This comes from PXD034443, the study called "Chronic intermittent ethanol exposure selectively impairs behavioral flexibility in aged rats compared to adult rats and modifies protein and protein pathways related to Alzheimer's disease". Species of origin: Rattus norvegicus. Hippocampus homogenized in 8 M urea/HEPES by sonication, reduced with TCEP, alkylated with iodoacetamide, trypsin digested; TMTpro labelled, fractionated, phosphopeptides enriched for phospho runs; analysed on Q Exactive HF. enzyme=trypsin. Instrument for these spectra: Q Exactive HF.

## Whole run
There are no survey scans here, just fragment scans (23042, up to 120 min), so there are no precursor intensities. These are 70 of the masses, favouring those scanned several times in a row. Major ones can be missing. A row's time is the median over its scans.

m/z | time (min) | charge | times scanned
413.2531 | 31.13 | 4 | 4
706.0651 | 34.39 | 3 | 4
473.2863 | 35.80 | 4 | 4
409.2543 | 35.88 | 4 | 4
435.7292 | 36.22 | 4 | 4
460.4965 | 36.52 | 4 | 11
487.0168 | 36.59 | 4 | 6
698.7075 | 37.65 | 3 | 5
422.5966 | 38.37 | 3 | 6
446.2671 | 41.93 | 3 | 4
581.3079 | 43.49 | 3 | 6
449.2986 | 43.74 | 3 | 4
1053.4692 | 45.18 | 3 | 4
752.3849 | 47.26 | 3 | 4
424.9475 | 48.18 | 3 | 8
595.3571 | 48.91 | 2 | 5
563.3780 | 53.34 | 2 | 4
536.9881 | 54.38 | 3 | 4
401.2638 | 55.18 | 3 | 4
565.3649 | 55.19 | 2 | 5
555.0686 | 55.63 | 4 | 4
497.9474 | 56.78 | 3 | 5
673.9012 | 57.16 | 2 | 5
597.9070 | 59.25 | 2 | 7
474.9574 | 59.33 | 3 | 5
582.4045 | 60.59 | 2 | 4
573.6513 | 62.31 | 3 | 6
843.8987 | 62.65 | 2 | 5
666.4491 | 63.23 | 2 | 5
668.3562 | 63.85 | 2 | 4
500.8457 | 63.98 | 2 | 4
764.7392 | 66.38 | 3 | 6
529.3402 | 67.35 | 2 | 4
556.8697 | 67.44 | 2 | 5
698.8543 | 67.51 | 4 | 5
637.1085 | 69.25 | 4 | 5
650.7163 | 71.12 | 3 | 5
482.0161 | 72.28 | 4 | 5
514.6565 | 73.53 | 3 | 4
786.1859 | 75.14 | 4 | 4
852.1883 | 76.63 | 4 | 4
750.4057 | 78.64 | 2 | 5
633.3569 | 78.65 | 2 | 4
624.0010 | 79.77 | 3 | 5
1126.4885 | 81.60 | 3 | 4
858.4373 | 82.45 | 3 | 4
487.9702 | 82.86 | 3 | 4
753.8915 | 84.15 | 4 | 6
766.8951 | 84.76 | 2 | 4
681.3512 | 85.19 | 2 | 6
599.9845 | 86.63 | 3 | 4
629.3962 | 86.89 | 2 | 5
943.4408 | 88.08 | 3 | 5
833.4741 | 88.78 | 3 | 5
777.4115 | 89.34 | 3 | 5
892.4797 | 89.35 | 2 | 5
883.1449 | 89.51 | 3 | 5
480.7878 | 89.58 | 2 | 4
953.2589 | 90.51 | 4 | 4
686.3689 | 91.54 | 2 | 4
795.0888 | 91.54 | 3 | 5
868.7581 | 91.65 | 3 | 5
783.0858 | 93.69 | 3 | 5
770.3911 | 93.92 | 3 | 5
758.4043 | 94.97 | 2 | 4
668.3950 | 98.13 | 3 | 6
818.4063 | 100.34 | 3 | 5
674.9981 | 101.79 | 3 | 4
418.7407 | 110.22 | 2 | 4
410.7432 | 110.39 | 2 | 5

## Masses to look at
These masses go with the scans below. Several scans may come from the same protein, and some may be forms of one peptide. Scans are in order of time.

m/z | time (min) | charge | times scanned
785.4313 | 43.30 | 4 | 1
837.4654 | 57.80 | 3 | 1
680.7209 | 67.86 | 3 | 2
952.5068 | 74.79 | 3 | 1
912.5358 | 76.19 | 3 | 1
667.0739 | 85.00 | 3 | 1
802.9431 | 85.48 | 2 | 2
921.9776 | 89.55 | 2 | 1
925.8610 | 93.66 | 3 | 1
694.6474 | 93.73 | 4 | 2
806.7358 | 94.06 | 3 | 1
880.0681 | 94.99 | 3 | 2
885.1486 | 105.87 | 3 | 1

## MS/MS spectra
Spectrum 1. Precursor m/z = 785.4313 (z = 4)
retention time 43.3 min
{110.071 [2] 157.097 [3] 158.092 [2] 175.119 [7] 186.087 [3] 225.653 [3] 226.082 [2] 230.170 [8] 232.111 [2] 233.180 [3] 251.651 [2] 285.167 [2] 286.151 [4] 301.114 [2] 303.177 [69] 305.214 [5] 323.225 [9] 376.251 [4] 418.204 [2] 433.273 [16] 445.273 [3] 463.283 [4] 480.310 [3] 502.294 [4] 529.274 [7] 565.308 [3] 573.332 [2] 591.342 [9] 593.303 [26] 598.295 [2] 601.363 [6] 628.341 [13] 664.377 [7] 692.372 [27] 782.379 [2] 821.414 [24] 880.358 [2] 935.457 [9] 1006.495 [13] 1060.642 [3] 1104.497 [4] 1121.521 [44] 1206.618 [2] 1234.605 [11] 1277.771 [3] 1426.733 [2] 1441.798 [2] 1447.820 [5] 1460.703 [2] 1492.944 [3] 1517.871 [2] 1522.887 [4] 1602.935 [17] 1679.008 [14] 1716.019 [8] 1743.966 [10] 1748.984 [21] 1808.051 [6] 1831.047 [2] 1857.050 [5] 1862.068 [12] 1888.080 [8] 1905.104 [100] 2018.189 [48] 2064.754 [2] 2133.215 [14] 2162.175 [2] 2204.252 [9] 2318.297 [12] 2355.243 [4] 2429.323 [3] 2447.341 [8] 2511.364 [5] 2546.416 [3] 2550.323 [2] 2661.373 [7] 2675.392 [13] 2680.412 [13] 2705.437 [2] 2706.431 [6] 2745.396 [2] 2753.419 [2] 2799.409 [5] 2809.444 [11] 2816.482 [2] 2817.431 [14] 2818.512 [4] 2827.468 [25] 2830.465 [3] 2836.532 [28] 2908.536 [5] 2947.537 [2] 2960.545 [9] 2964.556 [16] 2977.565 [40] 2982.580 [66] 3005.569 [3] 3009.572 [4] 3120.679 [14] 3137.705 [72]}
Fragment ions: 1905.104 [y11+], 303.177 [y2+], 2018.189 [y12+], 1121.521 [b7+], 2836.532 [b17+], 692.372 [b3+], 593.303 [b2+], 821.414 [b4+], 433.273 [b1+], 1679.008 [y9+], 2133.215 [y13+], 628.341 [y5+], 1006.495 [b6+], 2318.297 [y15+], 1234.605 [b8+], 2204.252 [y14+], 935.457 [b5+], 2447.341 [y16+], 1888.080 [y11-NH3+], 175.119 [y1+], 664.377 [a3+], 1808.051 [y10+], 2706.431 [y18+], 305.214 [tag ion], 2511.364 [b14+], 286.151 [y2-NH3+], 2818.512 [b17-H2O+], 1104.497 [b7-NH3+], 1492.944 [y7+], 1277.771 [internal-PEGEK[TMTpro]K[TMTpro]], 186.087 [internal-NA], 1060.642 [y6+], 2546.416 [y17+], 2429.323 [y16-H2O+], 565.308 [a2+], 418.204 [y3+], 301.114 [internal-NAD], 1206.618 [a8+], 1460.703 [b10+], 285.167 [y2-H2O+], 158.092 [y1-NH3+]
Rank 1: [TMTpro]-QC[Carbamidomethyl]VENADLPEGEK[TMTpro]K[TMTpro]PIDQR (confidence 99%)
From: 26S proteasome non-ATPase regulatory subunit 1 (Psmd1, O88761)

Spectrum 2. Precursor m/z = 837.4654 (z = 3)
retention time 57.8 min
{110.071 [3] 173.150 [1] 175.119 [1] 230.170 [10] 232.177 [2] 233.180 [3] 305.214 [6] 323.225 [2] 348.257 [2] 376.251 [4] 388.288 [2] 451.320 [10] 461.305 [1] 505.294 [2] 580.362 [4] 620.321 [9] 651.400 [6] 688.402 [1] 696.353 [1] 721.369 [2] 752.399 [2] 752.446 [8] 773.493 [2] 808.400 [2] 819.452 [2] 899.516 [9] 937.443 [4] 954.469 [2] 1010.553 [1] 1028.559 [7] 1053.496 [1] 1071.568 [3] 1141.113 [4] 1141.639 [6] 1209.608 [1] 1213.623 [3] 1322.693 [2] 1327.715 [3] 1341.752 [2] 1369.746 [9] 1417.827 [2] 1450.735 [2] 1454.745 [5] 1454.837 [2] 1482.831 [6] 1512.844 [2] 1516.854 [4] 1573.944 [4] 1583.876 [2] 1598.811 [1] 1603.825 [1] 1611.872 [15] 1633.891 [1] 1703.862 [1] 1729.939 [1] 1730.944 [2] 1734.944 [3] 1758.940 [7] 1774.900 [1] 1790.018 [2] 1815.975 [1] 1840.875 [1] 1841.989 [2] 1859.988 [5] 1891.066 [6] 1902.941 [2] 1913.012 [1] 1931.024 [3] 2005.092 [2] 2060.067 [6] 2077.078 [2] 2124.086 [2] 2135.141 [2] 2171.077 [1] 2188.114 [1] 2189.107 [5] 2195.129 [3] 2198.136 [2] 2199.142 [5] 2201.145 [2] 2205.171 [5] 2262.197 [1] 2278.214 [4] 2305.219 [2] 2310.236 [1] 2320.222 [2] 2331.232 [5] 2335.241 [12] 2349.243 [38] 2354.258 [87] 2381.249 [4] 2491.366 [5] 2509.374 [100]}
Fragment ions: 1611.872 [b9+], 451.320 [y1+], 899.516 [y5+], 1369.746 [b7+], 620.321 [b3+], 752.446 [y4+], 1028.559 [y6+], 1758.940 [b10+], 651.400 [y3+], 305.214 [tag ion], 2060.067 [b13+], 1891.066 [y11+], 1482.831 [b8+], 1141.639 [y7+], 1859.988 [b11+], 580.362 [y2+], 937.443 [b6+], 1573.944 [y8+], 376.251 [b1+], 1931.024 [b12+], 2135.141 [y13+], 505.294 [b2+], 1730.944 [a10+], 721.369 [b4+], 1583.876 [a9+], 1341.752 [a7+], 1790.018 [y10+], 348.257 [a1+], 1841.989 [b11-H2O+], 1454.837 [a8+], 808.400 [b5+], 1913.012 [b12-H2O+], 1010.553 [y6-H2O+]
Rank 1: [TMTpro]-AEDTSEK[TMTpro]LEFTAEK[TMTpro] (confidence 99%)
From: Nuclear pore complex protein Nup50 (Nup50, O08587)

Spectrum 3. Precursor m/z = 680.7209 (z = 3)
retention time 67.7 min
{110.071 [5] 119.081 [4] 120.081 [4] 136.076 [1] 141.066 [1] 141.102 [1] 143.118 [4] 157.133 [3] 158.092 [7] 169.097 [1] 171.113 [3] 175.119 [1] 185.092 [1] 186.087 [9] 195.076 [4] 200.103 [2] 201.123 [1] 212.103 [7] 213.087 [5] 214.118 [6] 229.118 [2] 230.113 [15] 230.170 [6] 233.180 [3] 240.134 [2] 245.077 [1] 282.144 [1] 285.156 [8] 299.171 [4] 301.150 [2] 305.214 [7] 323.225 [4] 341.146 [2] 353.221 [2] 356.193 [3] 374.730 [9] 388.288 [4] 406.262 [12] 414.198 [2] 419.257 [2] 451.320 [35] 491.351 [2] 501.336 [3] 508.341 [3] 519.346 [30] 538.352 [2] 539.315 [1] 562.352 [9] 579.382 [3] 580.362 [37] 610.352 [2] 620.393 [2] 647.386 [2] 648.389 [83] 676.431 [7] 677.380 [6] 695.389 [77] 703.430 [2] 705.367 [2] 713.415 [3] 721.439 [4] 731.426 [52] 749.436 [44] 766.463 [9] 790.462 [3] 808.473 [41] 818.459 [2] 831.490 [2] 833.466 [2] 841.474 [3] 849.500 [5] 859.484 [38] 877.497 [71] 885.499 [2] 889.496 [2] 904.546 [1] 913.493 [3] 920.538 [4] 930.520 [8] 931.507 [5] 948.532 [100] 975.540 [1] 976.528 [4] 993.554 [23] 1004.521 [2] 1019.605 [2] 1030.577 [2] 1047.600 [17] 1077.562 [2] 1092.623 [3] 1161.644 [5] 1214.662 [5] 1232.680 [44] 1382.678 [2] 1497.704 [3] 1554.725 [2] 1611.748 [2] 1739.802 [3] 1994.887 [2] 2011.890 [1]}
Fragment ions: 948.532 [b6+], 648.389 [b3+], 695.389 [y3+], 877.497 [b5+], 731.426 [b4-H2O+], 749.436 [b4+], 1232.680 [b9+], 808.473 [y4+], 859.484 [b5-H2O+], 580.362 [y2+], 451.320 [y1+], 519.346 [b2+], 993.554 [y6+], 1047.600 [b7+], 230.113 [internal-TQ], 406.262 [b1+], 562.352 [y2-H2O+], 186.087 [internal-NA], 930.520 [b6-H2O+], 285.156 [internal-AVN], 305.214 [tag ion], 212.103 [internal-TQ-H2O], 158.092 [internal-NA-CO], 677.380 [y3-H2O+], 214.118 [internal-VN], 1214.662 [b9-H2O+], 849.500 [a5+], 1161.644 [b8+], 931.507 [b6-NH3+], 976.528 [y6-NH3+], 143.118 [internal-AV-CO], 299.171 [internal-QAV], 920.538 [a6+], 721.439 [a4+], 501.336 [b2-H2O+], 171.113 [internal-AV], 790.462 [y4-H2O+], 1092.623 [y7+], 356.193 [internal-AVNA], 301.150 [internal-TQA], 200.103 [internal-QA], 491.351 [a2+], 620.393 [a3+], 1030.577 [b7-NH3+], 1019.605 [a7+], 414.198 [internal-NALD], 229.118 [internal-LD], 201.123 [internal-LD-CO], 245.077 [internal-DE], 975.540 [y6-H2O+]
Rank 1: [TMTpro]-TIETQAVNALDEK[TMTpro] (confidence 99%)
From: Leucine zipper transcription factor-like protein 1 (Lztfl1, Q562C6)

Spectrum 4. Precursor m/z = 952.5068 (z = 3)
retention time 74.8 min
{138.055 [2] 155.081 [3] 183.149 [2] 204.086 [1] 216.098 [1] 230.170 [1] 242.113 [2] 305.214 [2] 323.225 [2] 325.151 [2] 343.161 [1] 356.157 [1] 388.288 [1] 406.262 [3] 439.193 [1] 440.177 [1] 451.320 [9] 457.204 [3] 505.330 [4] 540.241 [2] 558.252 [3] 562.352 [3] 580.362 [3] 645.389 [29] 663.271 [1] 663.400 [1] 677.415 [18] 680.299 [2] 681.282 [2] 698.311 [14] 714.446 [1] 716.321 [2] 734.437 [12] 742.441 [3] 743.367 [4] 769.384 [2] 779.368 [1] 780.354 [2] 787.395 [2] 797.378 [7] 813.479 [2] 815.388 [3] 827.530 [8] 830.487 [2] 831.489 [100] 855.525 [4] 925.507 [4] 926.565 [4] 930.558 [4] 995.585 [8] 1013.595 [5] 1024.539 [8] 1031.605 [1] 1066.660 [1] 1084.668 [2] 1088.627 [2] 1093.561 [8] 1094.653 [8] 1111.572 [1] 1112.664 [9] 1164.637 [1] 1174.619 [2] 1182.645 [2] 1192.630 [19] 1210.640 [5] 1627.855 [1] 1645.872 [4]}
Fragment ions: 831.489 [y5+], 645.389 [b4-H3PO4+], 1192.630 [b9-H2O+], 677.415 [y3+], 734.437 [y4+], 1112.664 [b9-H3PO4+], 451.320 [y1+], 1093.561 [b8-H2O+], 1024.539 [b7+], 1210.640 [b9+], 1013.595 [b8-H3PO4+], 926.565 [b7-H3PO4+], 930.558 [y6+], 855.525 [b6-H3PO4+], 505.330 [b2+], 1645.872 [y14+], 743.367 [b4+], 742.441 [b5-H3PO4+], 580.362 [y2+], 457.204 [internal-PGSTN], 562.352 [b3+], 558.252 [internal-PGSTNT], 155.081 [internal-PG], 406.262 [b1+], 1182.645 [a9+], 1088.627 [y8+], 813.479 [y5-H2O+], 242.113 [internal-PGS], 305.214 [tag ion], 1627.855 [y14-H2O+], 343.161 [internal-PGST], 1111.572 [b8+], 216.098 [internal-TN], 1031.605 [y7+]
Rank 1: [TMTpro]-TVGT[Phospho]PIASVPGSTNTGTVPGPEK[TMTpro] (confidence 98%)
From: 26S proteasome non-ATPase regulatory subunit 1 (Psmd1, O88761)

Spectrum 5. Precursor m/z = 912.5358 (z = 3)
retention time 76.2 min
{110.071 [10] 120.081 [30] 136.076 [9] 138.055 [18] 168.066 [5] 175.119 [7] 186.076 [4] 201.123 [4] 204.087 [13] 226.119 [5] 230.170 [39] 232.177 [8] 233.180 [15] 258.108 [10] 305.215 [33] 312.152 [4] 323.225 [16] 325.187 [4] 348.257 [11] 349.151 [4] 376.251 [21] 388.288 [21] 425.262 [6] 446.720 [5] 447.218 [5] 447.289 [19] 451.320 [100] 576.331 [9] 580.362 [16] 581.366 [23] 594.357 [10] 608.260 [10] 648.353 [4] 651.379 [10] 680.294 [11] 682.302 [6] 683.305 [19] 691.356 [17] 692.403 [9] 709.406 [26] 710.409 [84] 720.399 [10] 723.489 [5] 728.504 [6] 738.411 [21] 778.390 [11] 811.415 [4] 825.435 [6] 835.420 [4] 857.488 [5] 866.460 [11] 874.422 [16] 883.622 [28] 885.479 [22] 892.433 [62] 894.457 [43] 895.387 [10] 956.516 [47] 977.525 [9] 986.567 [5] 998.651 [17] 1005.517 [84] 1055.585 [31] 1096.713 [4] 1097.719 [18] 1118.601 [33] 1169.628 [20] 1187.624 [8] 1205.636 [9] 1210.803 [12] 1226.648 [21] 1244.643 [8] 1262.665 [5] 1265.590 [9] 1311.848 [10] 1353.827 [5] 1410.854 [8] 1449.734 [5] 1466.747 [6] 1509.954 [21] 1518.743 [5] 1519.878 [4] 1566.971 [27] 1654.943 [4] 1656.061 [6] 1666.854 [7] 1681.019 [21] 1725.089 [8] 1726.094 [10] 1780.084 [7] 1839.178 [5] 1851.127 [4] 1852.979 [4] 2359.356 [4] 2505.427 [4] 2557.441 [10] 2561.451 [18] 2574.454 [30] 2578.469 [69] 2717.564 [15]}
Fragment ions: 451.320 [y1+], 956.516 [b7+], 305.215 [tag ion], 1055.585 [b8+], 120.081 [imm. F], 883.622 [y2+], 1566.971 [y9+], 885.479 [b6+], 1681.019 [y10+], 1509.954 [y8+], 376.251 [b1+], 1226.648 [b10+], 738.411 [b5+], 1169.628 [b9+], 447.289 [b2+], 1097.719 [y4+], 998.651 [y3+], 1210.803 [y5+], 348.257 [a1+], 594.357 [b3+], 720.399 [b5-H2O+], 1311.848 [y6+], 651.379 [b4+], 1780.084 [y11+], 857.488 [a6+], 1852.979 [b16+], 1851.127 [y12+]
Rank 1: [TMTpro]-AAFGSFAVNGPTTLVDK[TMTpro]K[TMTpro] (confidence 99%)
From: Nuclear pore complex protein Nup50 (Nup50, O08587)

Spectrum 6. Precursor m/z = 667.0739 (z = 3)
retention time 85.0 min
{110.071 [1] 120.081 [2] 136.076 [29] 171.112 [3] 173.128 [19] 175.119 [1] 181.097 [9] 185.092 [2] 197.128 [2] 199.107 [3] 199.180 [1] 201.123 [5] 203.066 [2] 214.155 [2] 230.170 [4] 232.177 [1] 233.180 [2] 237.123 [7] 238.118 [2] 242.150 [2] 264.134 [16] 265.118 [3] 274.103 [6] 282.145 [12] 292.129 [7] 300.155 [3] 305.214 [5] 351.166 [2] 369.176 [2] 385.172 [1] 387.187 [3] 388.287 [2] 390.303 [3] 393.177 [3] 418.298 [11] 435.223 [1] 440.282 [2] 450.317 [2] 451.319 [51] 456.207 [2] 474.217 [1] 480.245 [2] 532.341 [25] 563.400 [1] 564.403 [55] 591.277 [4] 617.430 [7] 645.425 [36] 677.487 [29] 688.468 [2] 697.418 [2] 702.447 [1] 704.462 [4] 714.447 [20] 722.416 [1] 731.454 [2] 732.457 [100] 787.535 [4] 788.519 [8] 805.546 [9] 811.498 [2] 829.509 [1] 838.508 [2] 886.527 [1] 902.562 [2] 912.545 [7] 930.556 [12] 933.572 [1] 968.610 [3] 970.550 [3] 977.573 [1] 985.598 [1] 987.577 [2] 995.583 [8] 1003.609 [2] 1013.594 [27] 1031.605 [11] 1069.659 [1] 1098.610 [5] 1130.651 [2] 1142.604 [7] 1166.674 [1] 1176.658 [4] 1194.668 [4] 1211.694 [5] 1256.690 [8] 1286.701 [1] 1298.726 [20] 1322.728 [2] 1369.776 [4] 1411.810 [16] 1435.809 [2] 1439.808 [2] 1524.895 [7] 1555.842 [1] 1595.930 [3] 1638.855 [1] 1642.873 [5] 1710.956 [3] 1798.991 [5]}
Fragment ions: 732.457 [b4+], 564.403 [y2+], 451.319 [y1+], 645.425 [b3+], 136.076 [imm. Y], 677.487 [y3+], 1013.594 [b7-H2O+], 532.341 [b2+], 714.447 [b4-H2O+], 173.128 [internal-IS-CO], 264.134 [internal-YQ-CO], 282.145 [internal-PTT-H2O], 930.556 [b6+], 418.298 [b1+], 1031.605 [b7+], 181.097 [internal-PT-H2O], 805.546 [y4+], 788.519 [y4-NH3+], 617.430 [a3+], 292.129 [internal-YQ], 912.545 [b6-H2O+], 237.123 [internal-TY-CO], 305.214 [tag ion], 201.123 [internal-IS], 591.277 [internal-PTTYQ], 1176.658 [b8-H2O+], 704.462 [a4+], 1194.668 [b8+], 787.535 [y4-H2O+], 968.610 [y5+], 265.118 [internal-TY], 387.187 [internal-SPTT], 199.107 [internal-PT], 390.303 [a1+], 171.112 [internal-PT-CO], 393.177 [internal-TYQ], 300.155 [internal-PTT], 1435.809 [b10+], 1322.728 [b9+], 214.155 [internal-QL-CO], 185.092 [internal-SP], 242.150 [internal-QL], 1003.609 [a7+], 811.498 [b5-H2O+], 902.562 [a6+], 829.509 [b5+], 1069.659 [y6+], 1166.674 [a8+]
Rank 1: [TMTpro]-INISPTTYQLLK[TMTpro] (confidence 99%)
From: Guanylate cyclase soluble subunit alpha-2 (Gucy1a2, Q9WVI4)

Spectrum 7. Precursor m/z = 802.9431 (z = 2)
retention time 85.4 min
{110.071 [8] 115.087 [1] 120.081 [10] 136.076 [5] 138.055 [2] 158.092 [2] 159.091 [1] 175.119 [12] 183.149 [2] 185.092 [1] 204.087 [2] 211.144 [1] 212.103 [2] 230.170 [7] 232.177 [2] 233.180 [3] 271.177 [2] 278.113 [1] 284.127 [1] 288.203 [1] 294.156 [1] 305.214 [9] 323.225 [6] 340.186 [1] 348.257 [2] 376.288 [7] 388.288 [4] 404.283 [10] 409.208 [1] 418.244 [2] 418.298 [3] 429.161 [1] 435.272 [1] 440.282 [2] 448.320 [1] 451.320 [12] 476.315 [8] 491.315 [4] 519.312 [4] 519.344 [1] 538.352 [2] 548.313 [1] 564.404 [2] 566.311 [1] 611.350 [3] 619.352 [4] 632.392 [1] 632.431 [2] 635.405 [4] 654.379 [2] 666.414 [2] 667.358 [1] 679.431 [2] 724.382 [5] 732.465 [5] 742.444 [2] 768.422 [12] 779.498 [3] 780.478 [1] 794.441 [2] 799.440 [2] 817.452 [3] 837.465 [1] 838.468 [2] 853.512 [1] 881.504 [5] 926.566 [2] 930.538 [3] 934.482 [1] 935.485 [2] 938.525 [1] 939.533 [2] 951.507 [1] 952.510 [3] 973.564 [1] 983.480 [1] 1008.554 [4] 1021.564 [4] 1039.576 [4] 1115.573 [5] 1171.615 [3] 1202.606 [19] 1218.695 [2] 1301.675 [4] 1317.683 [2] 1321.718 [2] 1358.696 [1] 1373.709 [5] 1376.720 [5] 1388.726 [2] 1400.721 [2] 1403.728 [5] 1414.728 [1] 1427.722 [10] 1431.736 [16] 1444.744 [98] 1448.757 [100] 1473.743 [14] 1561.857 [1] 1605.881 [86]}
Fragment ions: 768.422 [b4+], 175.119 [y1+], 120.081 [imm. F], 404.283 [b1+], 305.214 [tag ion], 376.288 [a1+], 136.076 [imm. Y], 881.504 [b5+], 724.382 [y6+], 1021.564 [b7-H2O+], 1039.576 [b7+], 491.315 [b2+], 418.244 [y3-NH3+], 654.379 [b3+], 1317.683 [b9+], 271.177 [y2-NH3+], 158.092 [y1-NH3+], 838.468 [y7+ 13C], 837.465 [y7+], 435.272 [y3+], 566.311 [y4+], 951.507 [y8+], 288.203 [y2+], 934.482 [y8-NH3+], 853.512 [a5+], 667.358 [y5+], 938.525 [b6+]
Rank 1: [TMTpro]-VSYNIGTMFLR (confidence 99%)
From: Guanylate cyclase soluble subunit alpha-2 (Gucy1a2, Q9WVI4)

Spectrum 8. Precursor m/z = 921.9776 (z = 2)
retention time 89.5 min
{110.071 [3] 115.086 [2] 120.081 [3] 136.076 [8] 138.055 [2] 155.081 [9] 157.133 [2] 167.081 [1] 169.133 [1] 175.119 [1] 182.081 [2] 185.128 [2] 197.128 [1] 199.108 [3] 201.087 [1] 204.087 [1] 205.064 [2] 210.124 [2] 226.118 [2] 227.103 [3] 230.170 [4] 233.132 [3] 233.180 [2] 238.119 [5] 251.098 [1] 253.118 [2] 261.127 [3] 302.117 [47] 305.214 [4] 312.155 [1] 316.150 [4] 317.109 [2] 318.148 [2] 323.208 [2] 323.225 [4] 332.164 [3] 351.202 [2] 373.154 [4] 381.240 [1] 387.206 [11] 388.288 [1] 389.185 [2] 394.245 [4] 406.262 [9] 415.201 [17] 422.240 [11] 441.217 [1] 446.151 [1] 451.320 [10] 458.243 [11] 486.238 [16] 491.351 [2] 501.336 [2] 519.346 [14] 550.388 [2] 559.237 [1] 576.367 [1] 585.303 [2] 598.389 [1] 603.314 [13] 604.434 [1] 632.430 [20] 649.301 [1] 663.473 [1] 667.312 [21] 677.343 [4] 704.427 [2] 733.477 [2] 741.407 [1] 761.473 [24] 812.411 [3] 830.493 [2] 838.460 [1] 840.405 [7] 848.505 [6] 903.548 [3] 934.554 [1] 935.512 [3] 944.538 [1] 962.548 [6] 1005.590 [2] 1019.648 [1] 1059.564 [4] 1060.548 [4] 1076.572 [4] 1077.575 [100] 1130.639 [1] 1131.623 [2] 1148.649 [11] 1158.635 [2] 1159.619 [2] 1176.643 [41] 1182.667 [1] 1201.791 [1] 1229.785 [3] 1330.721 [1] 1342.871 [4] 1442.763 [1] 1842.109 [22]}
Fragment ions: 1077.575 [b7+], 302.117 [internal-PGM[Oxidation]], 1176.643 [b8+], 761.473 [b4+], 667.312 [y6+], 632.430 [b3+], 415.201 [internal-PGM[Oxidation]L], 486.238 [internal-PGM[Oxidation]LA], 519.346 [b2+], 603.314 [y6-CH4SO+], 1148.649 [a8+], 406.262 [b1+], 155.081 [internal-PG], 136.076 [imm. Y], 848.505 [b5+], 962.548 [b6+], 1059.564 [b7-H2O+], 305.214 [tag ion], 1060.548 [b7-NH3+], 261.127 [internal-M[Oxidation]L], 332.164 [internal-M[Oxidation]LA], 233.132 [internal-M[Oxidation]L-CO], 317.109 [internal-SND], 1158.635 [b8-H2O+], 1159.619 [b8-NH3+], 318.148 [internal-GM[Oxidation]L], 185.128 [internal-LA], 253.118 [y2+], 205.064 [internal-GM[Oxidation]], 491.351 [a2+], 182.081 [y1+], 501.336 [b2-H2O+], 733.477 [a4+], 157.133 [internal-LA-CO], 389.185 [internal-GM[Oxidation]LA], 830.493 [b5-H2O+], 169.133 [internal-VP-CO], 944.538 [b6-H2O+], 604.434 [a3+], 312.155 [internal-DVP], 934.554 [a6+], 197.128 [internal-VP], 1330.721 [b10+], 446.151 [internal-ESND]
Rank 1: [TMTpro]-TILESNDVPGM[Oxidation]LAY (confidence 85%) or [TMTpro]-TILESNDVP[Oxidation]GMLAY (confidence 10%)
From: 26S proteasome non-ATPase regulatory subunit 1 (Psmd1, O88761)

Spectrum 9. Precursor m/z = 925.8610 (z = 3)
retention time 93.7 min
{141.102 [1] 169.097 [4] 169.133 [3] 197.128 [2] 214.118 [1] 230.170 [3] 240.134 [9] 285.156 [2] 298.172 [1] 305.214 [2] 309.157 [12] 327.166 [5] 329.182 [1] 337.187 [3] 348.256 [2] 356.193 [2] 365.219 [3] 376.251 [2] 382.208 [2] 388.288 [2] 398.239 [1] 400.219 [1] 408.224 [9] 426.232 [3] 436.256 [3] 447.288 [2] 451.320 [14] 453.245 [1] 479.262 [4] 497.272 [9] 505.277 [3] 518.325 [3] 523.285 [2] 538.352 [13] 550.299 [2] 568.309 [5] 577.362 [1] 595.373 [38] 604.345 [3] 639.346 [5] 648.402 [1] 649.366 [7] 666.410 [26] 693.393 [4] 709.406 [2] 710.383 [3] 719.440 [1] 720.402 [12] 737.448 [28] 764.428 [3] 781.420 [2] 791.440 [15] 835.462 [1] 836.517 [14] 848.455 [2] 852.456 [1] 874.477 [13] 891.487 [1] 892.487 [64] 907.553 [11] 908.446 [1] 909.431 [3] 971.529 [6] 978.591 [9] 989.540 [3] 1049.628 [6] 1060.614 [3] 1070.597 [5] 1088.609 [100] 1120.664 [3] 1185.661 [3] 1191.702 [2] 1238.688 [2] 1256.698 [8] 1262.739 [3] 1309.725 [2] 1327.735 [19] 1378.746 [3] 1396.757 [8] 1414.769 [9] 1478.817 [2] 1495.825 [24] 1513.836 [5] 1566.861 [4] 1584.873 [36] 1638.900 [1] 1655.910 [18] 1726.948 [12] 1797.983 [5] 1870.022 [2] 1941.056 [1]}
Fragment ions: 1088.609 [b9+], 892.487 [b7+], 595.373 [y3+], 1584.873 [b15+], 737.448 [y5+], 666.410 [y4+], 1495.825 [b14-H2O+], 1327.735 [b12+], 1655.910 [b16+], 791.440 [b6+], 836.517 [y6+], 451.320 [y1+], 538.352 [y2+], 874.477 [b7-H2O+], 720.402 [b5+], 1726.948 [b17+], 907.553 [y7+], 240.134 [internal-PAA], 1414.769 [b13+], 497.272 [internal-PAASVA], 978.591 [y8+], 1256.698 [b11+], 1396.757 [b13-H2O+], 649.366 [b4+], 1049.628 [y9+], 971.529 [b8-H2O+], 327.166 [internal-PAAS], 1797.983 [b18+], 1513.836 [b14+], 1070.597 [b9-H2O+], 1566.861 [b15-H2O+], 169.097 [internal-PA], 1120.664 [y10+], 518.325 [b3+], 436.256 [internal-PVPAA], 1185.661 [b10+], 1262.739 [y12+], 365.219 [internal-PVPA], 1060.614 [a9+], 426.232 [internal-PAASV], 989.540 [b8+], 169.133 [internal-PV-CO], 1191.702 [y11+], 523.285 [internal-PVPAAS], 305.214 [tag ion], 197.128 [internal-PV], 1309.725 [b12-H2O+], 447.288 [b2+], 285.156 [internal-AAAA], 376.251 [b1+], 1238.688 [b11-H2O+], 348.256 [a1+], 577.362 [y3-H2O+], 214.118 [internal-AAA], 141.102 [internal-PA-CO], 329.182 [internal-AASV], 648.402 [y4-H2O+], 719.440 [y5-H2O+]
Rank 1: [TMTpro]-AAAMAATPVPAASVAAAAAAVAAGSK[TMTpro] (confidence 99%)
From: Guanylate cyclase soluble subunit alpha-2 (Gucy1a2, Q9WVI4)

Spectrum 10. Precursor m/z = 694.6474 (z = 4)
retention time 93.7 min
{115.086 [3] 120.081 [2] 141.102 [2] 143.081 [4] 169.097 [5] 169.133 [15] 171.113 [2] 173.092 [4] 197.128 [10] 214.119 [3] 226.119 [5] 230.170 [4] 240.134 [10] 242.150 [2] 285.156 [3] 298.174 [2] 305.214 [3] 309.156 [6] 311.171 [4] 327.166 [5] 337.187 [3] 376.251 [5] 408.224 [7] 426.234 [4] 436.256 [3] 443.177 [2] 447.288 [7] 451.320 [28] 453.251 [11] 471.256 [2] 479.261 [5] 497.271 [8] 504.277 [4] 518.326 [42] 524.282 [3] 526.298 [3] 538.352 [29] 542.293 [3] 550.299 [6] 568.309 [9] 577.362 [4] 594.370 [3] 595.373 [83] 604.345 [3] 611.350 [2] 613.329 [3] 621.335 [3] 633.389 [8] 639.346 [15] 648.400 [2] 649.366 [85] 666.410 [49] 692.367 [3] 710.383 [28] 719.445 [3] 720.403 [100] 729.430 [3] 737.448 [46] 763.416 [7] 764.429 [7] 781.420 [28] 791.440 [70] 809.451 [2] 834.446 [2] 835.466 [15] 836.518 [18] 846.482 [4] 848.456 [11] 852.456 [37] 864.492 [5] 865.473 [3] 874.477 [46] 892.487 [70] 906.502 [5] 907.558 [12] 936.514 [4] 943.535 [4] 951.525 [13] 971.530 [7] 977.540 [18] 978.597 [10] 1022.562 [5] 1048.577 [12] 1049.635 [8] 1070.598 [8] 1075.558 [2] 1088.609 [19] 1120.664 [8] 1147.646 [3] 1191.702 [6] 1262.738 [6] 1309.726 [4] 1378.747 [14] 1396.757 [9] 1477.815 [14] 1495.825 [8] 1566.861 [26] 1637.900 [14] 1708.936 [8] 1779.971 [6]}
Same neutral mass as scan 9, at another charge and at about the same time. Recurring here: scan 9's y5+, y6+, y7+, y8+, y9+, y10+, y11+ and y12+.
Fragment ions: 720.403 [b5+], 649.366 [b4+], 595.373 [y3+], 791.440 [b6+], 892.487 [b7+], 666.410 [y4+], 874.477 [b7-H2O+], 737.448 [y5+], 518.326 [b3+], 538.352 [y2+], 451.320 [y1+], 1566.861 [b15-H2O+], 1088.609 [b9+], 836.518 [y6+], 169.133 [internal-PV-CO], 1637.900 [b16-H2O+], 907.558 [y7+], 240.134 [internal-PAA], 197.128 [internal-PV], 978.597 [y8+], 1396.757 [b13-H2O+], 1708.936 [b17-H2O+], 1049.635 [y9+], 1070.598 [b9-H2O+], 1495.825 [b14-H2O+], 1120.664 [y10+], 497.271 [internal-PAASVA], 447.288 [b2+], 971.530 [b8-H2O+], 1262.738 [y12+], 1191.702 [y11+], 1779.971 [b18-H2O+], 169.097 [internal-PA], 327.166 [internal-PAAS], 376.251 [b1+], 864.492 [a7+], 1309.726 [b12-H2O+], 143.081 [internal-AA], 426.234 [internal-PAASV], 173.092 [internal-AT], 577.362 [y3-H2O+], 305.214 [tag ion], 214.119 [internal-AAA], 285.156 [internal-AAAA], 115.086 [internal-AA-CO], 436.256 [internal-PVPAA], 141.102 [internal-PA-CO], 298.174 [internal-TPV], 171.113 [internal-VA], 242.150 [internal-VAA], 648.400 [y4-H2O+]
Rank 1: [TMTpro]-AAAMAATPVPAASVAAAAAAVAAGSK[TMTpro] (confidence 99%)
From: Guanylate cyclase soluble subunit alpha-2 (Gucy1a2, Q9WVI4)

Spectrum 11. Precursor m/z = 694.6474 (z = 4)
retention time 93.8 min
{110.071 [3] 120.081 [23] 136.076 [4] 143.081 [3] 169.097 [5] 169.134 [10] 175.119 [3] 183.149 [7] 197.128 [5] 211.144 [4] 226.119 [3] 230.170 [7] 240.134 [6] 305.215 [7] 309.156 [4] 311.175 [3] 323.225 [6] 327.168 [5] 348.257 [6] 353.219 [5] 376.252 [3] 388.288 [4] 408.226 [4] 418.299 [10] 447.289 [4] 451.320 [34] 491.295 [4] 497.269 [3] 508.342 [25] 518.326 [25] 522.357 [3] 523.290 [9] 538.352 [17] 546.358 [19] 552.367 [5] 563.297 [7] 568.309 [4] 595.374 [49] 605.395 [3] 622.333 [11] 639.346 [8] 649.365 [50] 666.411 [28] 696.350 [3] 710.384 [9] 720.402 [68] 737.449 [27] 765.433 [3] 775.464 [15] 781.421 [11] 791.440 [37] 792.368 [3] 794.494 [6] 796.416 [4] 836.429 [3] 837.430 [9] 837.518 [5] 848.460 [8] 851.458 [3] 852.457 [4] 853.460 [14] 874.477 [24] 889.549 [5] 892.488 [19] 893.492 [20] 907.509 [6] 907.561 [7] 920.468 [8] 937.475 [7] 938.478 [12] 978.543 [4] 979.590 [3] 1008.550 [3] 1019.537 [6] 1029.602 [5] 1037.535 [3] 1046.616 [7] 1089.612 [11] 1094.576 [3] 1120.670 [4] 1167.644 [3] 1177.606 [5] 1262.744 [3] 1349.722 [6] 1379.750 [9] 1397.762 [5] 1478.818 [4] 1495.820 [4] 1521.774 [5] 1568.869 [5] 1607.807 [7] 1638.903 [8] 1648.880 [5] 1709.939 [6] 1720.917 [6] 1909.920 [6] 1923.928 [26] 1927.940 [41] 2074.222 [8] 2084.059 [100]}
Same precursor as scan 10 and at about the same time. Recurring here: scan 10's y1+, y2+, y3+, y4+, y5+, y7+, y10+ and y12+.
Fragment ions: 720.402 [b5+], 649.365 [b4+], 595.374 [y3+], 791.440 [b6+], 451.320 [y1+], 666.411 [y4+], 737.449 [y5+], 518.326 [b3+], 874.477 [b7-H2O+], 893.492 [b7+ 13C], 892.488 [b7+], 538.352 [y2+], 523.290 [internal-PVPAAS], 305.215 [tag ion], 907.561 [y7+], 348.257 [a1+], 240.134 [internal-PAA], 327.168 [internal-PAAS], 889.549 [y7-H2O+], 447.289 [b2+], 1495.820 [b14-H2O+], 1120.670 [y10+], 1167.644 [b10-H2O+], 376.252 [b1+], 497.269 [internal-PAASVA], 1262.744 [y12+]
Rank 1: [TMTpro]-AAAMAATPVPAASVAAAAAAVAAGSK[TMTpro] (confidence 99%)
From: Guanylate cyclase soluble subunit alpha-2 (Gucy1a2, Q9WVI4)

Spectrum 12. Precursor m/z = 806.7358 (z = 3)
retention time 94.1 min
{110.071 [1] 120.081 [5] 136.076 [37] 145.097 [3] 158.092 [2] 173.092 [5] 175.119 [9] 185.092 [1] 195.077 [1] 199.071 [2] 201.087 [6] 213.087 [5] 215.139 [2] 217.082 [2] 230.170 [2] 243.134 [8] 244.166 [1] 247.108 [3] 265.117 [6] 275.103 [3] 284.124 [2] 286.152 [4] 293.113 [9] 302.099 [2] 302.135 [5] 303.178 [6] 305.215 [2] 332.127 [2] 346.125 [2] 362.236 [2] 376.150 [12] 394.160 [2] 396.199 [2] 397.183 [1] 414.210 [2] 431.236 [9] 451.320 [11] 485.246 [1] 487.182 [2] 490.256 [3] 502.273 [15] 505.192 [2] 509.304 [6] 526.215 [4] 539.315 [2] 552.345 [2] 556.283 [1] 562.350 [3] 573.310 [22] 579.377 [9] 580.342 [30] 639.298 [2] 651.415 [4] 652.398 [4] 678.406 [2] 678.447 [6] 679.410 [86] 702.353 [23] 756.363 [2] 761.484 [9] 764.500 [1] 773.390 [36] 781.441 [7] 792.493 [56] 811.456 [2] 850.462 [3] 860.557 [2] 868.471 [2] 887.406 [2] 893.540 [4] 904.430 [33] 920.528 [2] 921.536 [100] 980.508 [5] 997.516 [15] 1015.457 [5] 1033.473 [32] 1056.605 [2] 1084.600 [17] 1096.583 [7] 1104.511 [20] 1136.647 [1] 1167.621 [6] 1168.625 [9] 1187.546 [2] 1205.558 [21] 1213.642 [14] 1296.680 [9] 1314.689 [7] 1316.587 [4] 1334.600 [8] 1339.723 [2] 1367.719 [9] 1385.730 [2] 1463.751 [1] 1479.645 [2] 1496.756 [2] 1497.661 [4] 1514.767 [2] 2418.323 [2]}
Fragment ions: 921.536 [b6+], 679.410 [b4+], 792.493 [b5+], 136.076 [imm. Y], 773.390 [y7+], 904.430 [y8+], 1033.473 [y9+], 580.342 [b3+], 702.353 [y6+], 573.310 [y5+], 1205.558 [y11+], 1104.511 [y10+], 1084.600 [b7+], 502.273 [y4+], 1213.642 [b8+], 376.150 [internal-YET-H2O], 431.236 [y3+], 175.119 [y1+], 1367.719 [b10-H2O+], 293.113 [internal-EY], 1296.680 [b9-H2O+], 243.134 [internal-LE], 1334.600 [y12+], 1314.689 [b9+], 509.304 [b2+], 265.117 [internal-EY-CO], 201.087 [internal-AE], 303.178 [y2+], 173.092 [internal-TA], 1015.457 [y9-H2O+], 120.081 [imm. F], 302.135 [internal-ETA], 1497.661 [y13+], 286.152 [y2-NH3+], 651.415 [a4+], 893.540 [a6+], 1316.587 [y12-H2O+], 145.097 [internal-TA-CO], 275.103 [internal-EY-H2O], 414.210 [y3-NH3+], 332.127 [internal-AEM], 1496.756 [b11-H2O+], 158.092 [y1-NH3+], 305.215 [tag ion], 394.160 [internal-YET], 1187.546 [y11-H2O+], 887.406 [y8-NH3+], 552.345 [a3+], 284.124 [internal-ETA-H2O], 756.363 [y7-NH3+], 362.236 [b1+], 1479.645 [y13-H2O+], 1056.605 [a7+], 215.139 [internal-LE-CO], 1385.730 [b10+], 1514.767 [b11+], 764.500 [a5+], 485.246 [y4-NH3+], 556.283 [y5-NH3+]
Rank 1: [TMTpro]-GFAVLEYETAEMAEAAQQR (confidence 99%)
From: Ribonucleoprotein PTB-binding 1 (Raver1, Q5XI28)
Probably mixed in: [TMTpro]-AYLESEVAISEELVQK[TMTpro] [z=3] - 451.320 [y1+], 539.315 [b2+], 579.377 [y2+], 652.398 [b3+], 678.447 [y3+], 781.441 [b4+], 868.471 [b5+], 997.516 [b6+], 1096.583 [b7+], 1136.647 [y7+], 1167.621 [b8+]

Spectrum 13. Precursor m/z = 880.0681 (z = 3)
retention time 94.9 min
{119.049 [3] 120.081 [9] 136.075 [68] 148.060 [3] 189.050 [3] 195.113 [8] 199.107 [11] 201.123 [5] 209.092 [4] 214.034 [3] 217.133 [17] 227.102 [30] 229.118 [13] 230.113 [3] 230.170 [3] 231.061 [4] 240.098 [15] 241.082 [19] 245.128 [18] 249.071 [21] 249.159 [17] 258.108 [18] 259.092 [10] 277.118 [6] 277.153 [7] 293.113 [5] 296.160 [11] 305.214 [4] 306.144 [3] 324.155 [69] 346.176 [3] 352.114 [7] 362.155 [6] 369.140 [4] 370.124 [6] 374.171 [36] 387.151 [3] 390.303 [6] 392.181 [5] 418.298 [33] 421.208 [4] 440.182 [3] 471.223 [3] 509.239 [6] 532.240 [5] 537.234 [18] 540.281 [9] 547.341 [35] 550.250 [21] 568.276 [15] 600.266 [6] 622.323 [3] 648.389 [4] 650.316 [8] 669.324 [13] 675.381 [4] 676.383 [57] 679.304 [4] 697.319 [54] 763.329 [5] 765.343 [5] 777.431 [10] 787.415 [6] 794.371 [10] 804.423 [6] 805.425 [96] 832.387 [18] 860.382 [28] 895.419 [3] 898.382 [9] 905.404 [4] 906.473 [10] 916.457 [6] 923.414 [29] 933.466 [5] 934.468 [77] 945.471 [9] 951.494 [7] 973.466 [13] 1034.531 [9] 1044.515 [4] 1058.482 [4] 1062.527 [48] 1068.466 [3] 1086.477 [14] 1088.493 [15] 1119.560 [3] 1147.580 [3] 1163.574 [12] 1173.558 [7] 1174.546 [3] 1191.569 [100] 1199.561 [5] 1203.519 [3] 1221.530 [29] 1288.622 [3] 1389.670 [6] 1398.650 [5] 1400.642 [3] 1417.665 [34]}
Fragment ions: 1191.569 [b7+], 805.425 [b4+], 934.468 [b5+], 324.155 [internal-PEP], 136.075 [imm. Y], 676.383 [b3+], 697.319 [internal-PPEPFE], 1062.527 [b6+], 374.171 [internal-EPF], 547.341 [b2+], 1417.665 [b9+], 418.298 [b1+], 227.102 [internal-EP], 1221.530 [y10+], 550.250 [internal-PEPPE], 249.071 [y2+], 241.082 [internal-EE-H2O], 245.128 [internal-PF], 537.234 [internal-PFEY], 258.108 [internal-EQ], 249.159 [internal-YI-CO], 217.133 [internal-PF-CO], 568.276 [internal-PPEPF], 240.098 [internal-EQ-H2O], 229.118 [internal-ID], 1163.574 [a7+], 199.107 [internal-EP-CO], 259.092 [internal-EE], 906.473 [a5+], 777.431 [a4+], 120.081 [imm. F], 1034.531 [a6+], 898.382 [y7+], 650.316 [internal-PFEYI], 195.113 [internal-PP], 277.153 [internal-YI], 1173.558 [b7-H2O+], 277.118 [internal-FE], 390.303 [a1+], 600.266 [internal-PEPFE], 362.155 [y3+], 1389.670 [a9+], 787.415 [b4-H2O+], 916.457 [b5-H2O+], 763.329 [internal-PEPFEY], 392.181 [internal-YID], 293.113 [internal-EY], 201.123 [internal-ID-CO], 765.343 [internal-PFEYID], 648.389 [a3+], 231.061 [y2-H2O+], 369.140 [internal-EEQ-H2O], 305.214 [tag ion], 209.092 [internal-EP-H2O], 1044.515 [b6-H2O+], 421.208 [internal-PEPP], 1174.546 [b7-NH3+], 471.223 [internal-PEPF], 1400.642 [b9-NH3+], 440.182 [internal-FEY], 1203.519 [y10-H2O+], 1288.622 [b8+], 387.151 [internal-EEQ], 306.144 [internal-PEP-H2O], 230.113 [internal-EQ-CO]
Rank 1: [TMTpro]-IEEEEQEPEPPEPFEYIDD (confidence 99%)
From: 26S proteasome non-ATPase regulatory subunit 1 (Psmd1, O88761)

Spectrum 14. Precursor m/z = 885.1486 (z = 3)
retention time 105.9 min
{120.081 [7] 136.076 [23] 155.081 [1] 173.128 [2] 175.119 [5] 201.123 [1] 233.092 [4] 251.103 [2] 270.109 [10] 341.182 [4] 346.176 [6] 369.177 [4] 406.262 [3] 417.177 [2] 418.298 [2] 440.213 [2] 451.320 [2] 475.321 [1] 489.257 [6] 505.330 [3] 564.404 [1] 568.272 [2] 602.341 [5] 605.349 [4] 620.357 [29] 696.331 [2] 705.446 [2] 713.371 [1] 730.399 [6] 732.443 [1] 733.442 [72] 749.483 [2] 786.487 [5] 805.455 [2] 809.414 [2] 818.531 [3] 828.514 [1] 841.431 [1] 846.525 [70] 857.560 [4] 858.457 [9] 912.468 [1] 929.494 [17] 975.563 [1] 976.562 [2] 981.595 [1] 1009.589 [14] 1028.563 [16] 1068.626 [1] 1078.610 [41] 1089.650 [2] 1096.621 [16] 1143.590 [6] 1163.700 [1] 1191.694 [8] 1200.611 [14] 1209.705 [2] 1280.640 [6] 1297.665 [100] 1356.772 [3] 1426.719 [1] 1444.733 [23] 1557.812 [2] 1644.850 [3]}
Fragment ions: 1297.665 [y11+], 733.442 [b4+], 846.525 [b5+], 1078.610 [b7-H2O+], 620.357 [b3+], 136.076 [imm. Y], 1444.733 [y12+], 929.494 [y7+], 1096.621 [b7+], 1028.563 [y8+], 1200.611 [y10+], 1009.589 [b6+], 270.109 [internal-PGD], 858.457 [y6+], 1191.694 [b8-H2O+], 120.081 [imm. F], 489.257 [y3+], 1143.590 [y9+], 1280.640 [y11-NH3+], 730.399 [y5+], 175.119 [y1+], 602.341 [y4+], 233.092 [internal-YS-H2O], 369.177 [internal-PGDV], 1356.772 [b9+], 505.330 [b2+], 406.262 [b1+], 1644.850 [y14+], 818.531 [a5+], 1557.812 [y13+], 251.103 [internal-YS], 1209.705 [b8+], 440.213 [internal-PGDVA], 705.446 [a4+], 568.272 [internal-PGDVAQ], 173.128 [internal-SI-CO], 417.177 [internal-FPGD], 155.081 [internal-PG], 1068.626 [a7+], 841.431 [y6-NH3+], 713.371 [y5-NH3+], 1426.719 [y12-H2O+], 981.595 [a6+], 912.468 [y7-NH3+], 828.514 [b5-H2O+], 201.123 [internal-SI]
Rank 1: [TMTpro]-TVDLLYSIFPGDVAQQLWQR (confidence 99%)
From: Guanylate cyclase soluble subunit alpha-2 (Gucy1a2, Q9WVI4)

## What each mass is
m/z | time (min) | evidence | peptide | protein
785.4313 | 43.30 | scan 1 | [TMTpro]-QC[Carbamidomethyl]VENADLPEGEK[TMTpro]K[TMTpro]PIDQR | Psmd1
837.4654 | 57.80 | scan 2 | [TMTpro]-AEDTSEK[TMTpro]LEFTAEK[TMTpro] | Nup50
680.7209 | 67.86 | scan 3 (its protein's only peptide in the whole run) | [TMTpro]-TIETQAVNALDEK[TMTpro] | Lztfl1 (rests on one peptide)
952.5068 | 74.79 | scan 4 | [TMTpro]-TVGT[Phospho]PIASVPGSTNTGTVPGPEK[TMTpro] | Psmd1
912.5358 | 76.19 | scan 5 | [TMTpro]-AAFGSFAVNGPTTLVDK[TMTpro]K[TMTpro] | Nup50
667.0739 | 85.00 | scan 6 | [TMTpro]-INISPTTYQLLK[TMTpro] | Gucy1a2
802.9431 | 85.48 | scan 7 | [TMTpro]-VSYNIGTMFLR | Gucy1a2
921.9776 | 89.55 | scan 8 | [TMTpro]-TILESNDVPGM[Oxidation]LAY (site uncertain) | Psmd1
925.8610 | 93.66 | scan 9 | [TMTpro]-AAAMAATPVPAASVAAAAAAVAAGSK[TMTpro] | Gucy1a2
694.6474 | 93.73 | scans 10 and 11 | [TMTpro]-AAAMAATPVPAASVAAAAAAVAAGSK[TMTpro] | Gucy1a2
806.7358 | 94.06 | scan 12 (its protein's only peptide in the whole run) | [TMTpro]-GFAVLEYETAEMAEAAQQR | Raver1 (rests on one peptide)
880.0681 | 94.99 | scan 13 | [TMTpro]-IEEEEQEPEPPEPFEYIDD | Psmd1
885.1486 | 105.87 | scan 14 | [TMTpro]-TVDLLYSIFPGDVAQQLWQR | Gucy1a2

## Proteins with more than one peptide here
- Scans 1, 4, 8 and 13: 4 peptides of 26S proteasome non-ATPase regulatory subunit 1 (Psmd1, O88761). These scans cover residues 111-129, 166-179, 270-292 and 935-953 of its 953 residues.
- Scans 2 and 5: 2 peptides of Nuclear pore complex protein Nup50 (Nup50, O08587). These scans cover residues 111-128 and 244-257 of its 467 residues.
- Scans 6, 7, 9, 10, 11 and 14: 4 peptides of Guanylate cyclase soluble subunit alpha-2 (Gucy1a2, Q9WVI4). These scans cover residues 50-75, 488-507, 654-665 and 716-726 of its 730 residues.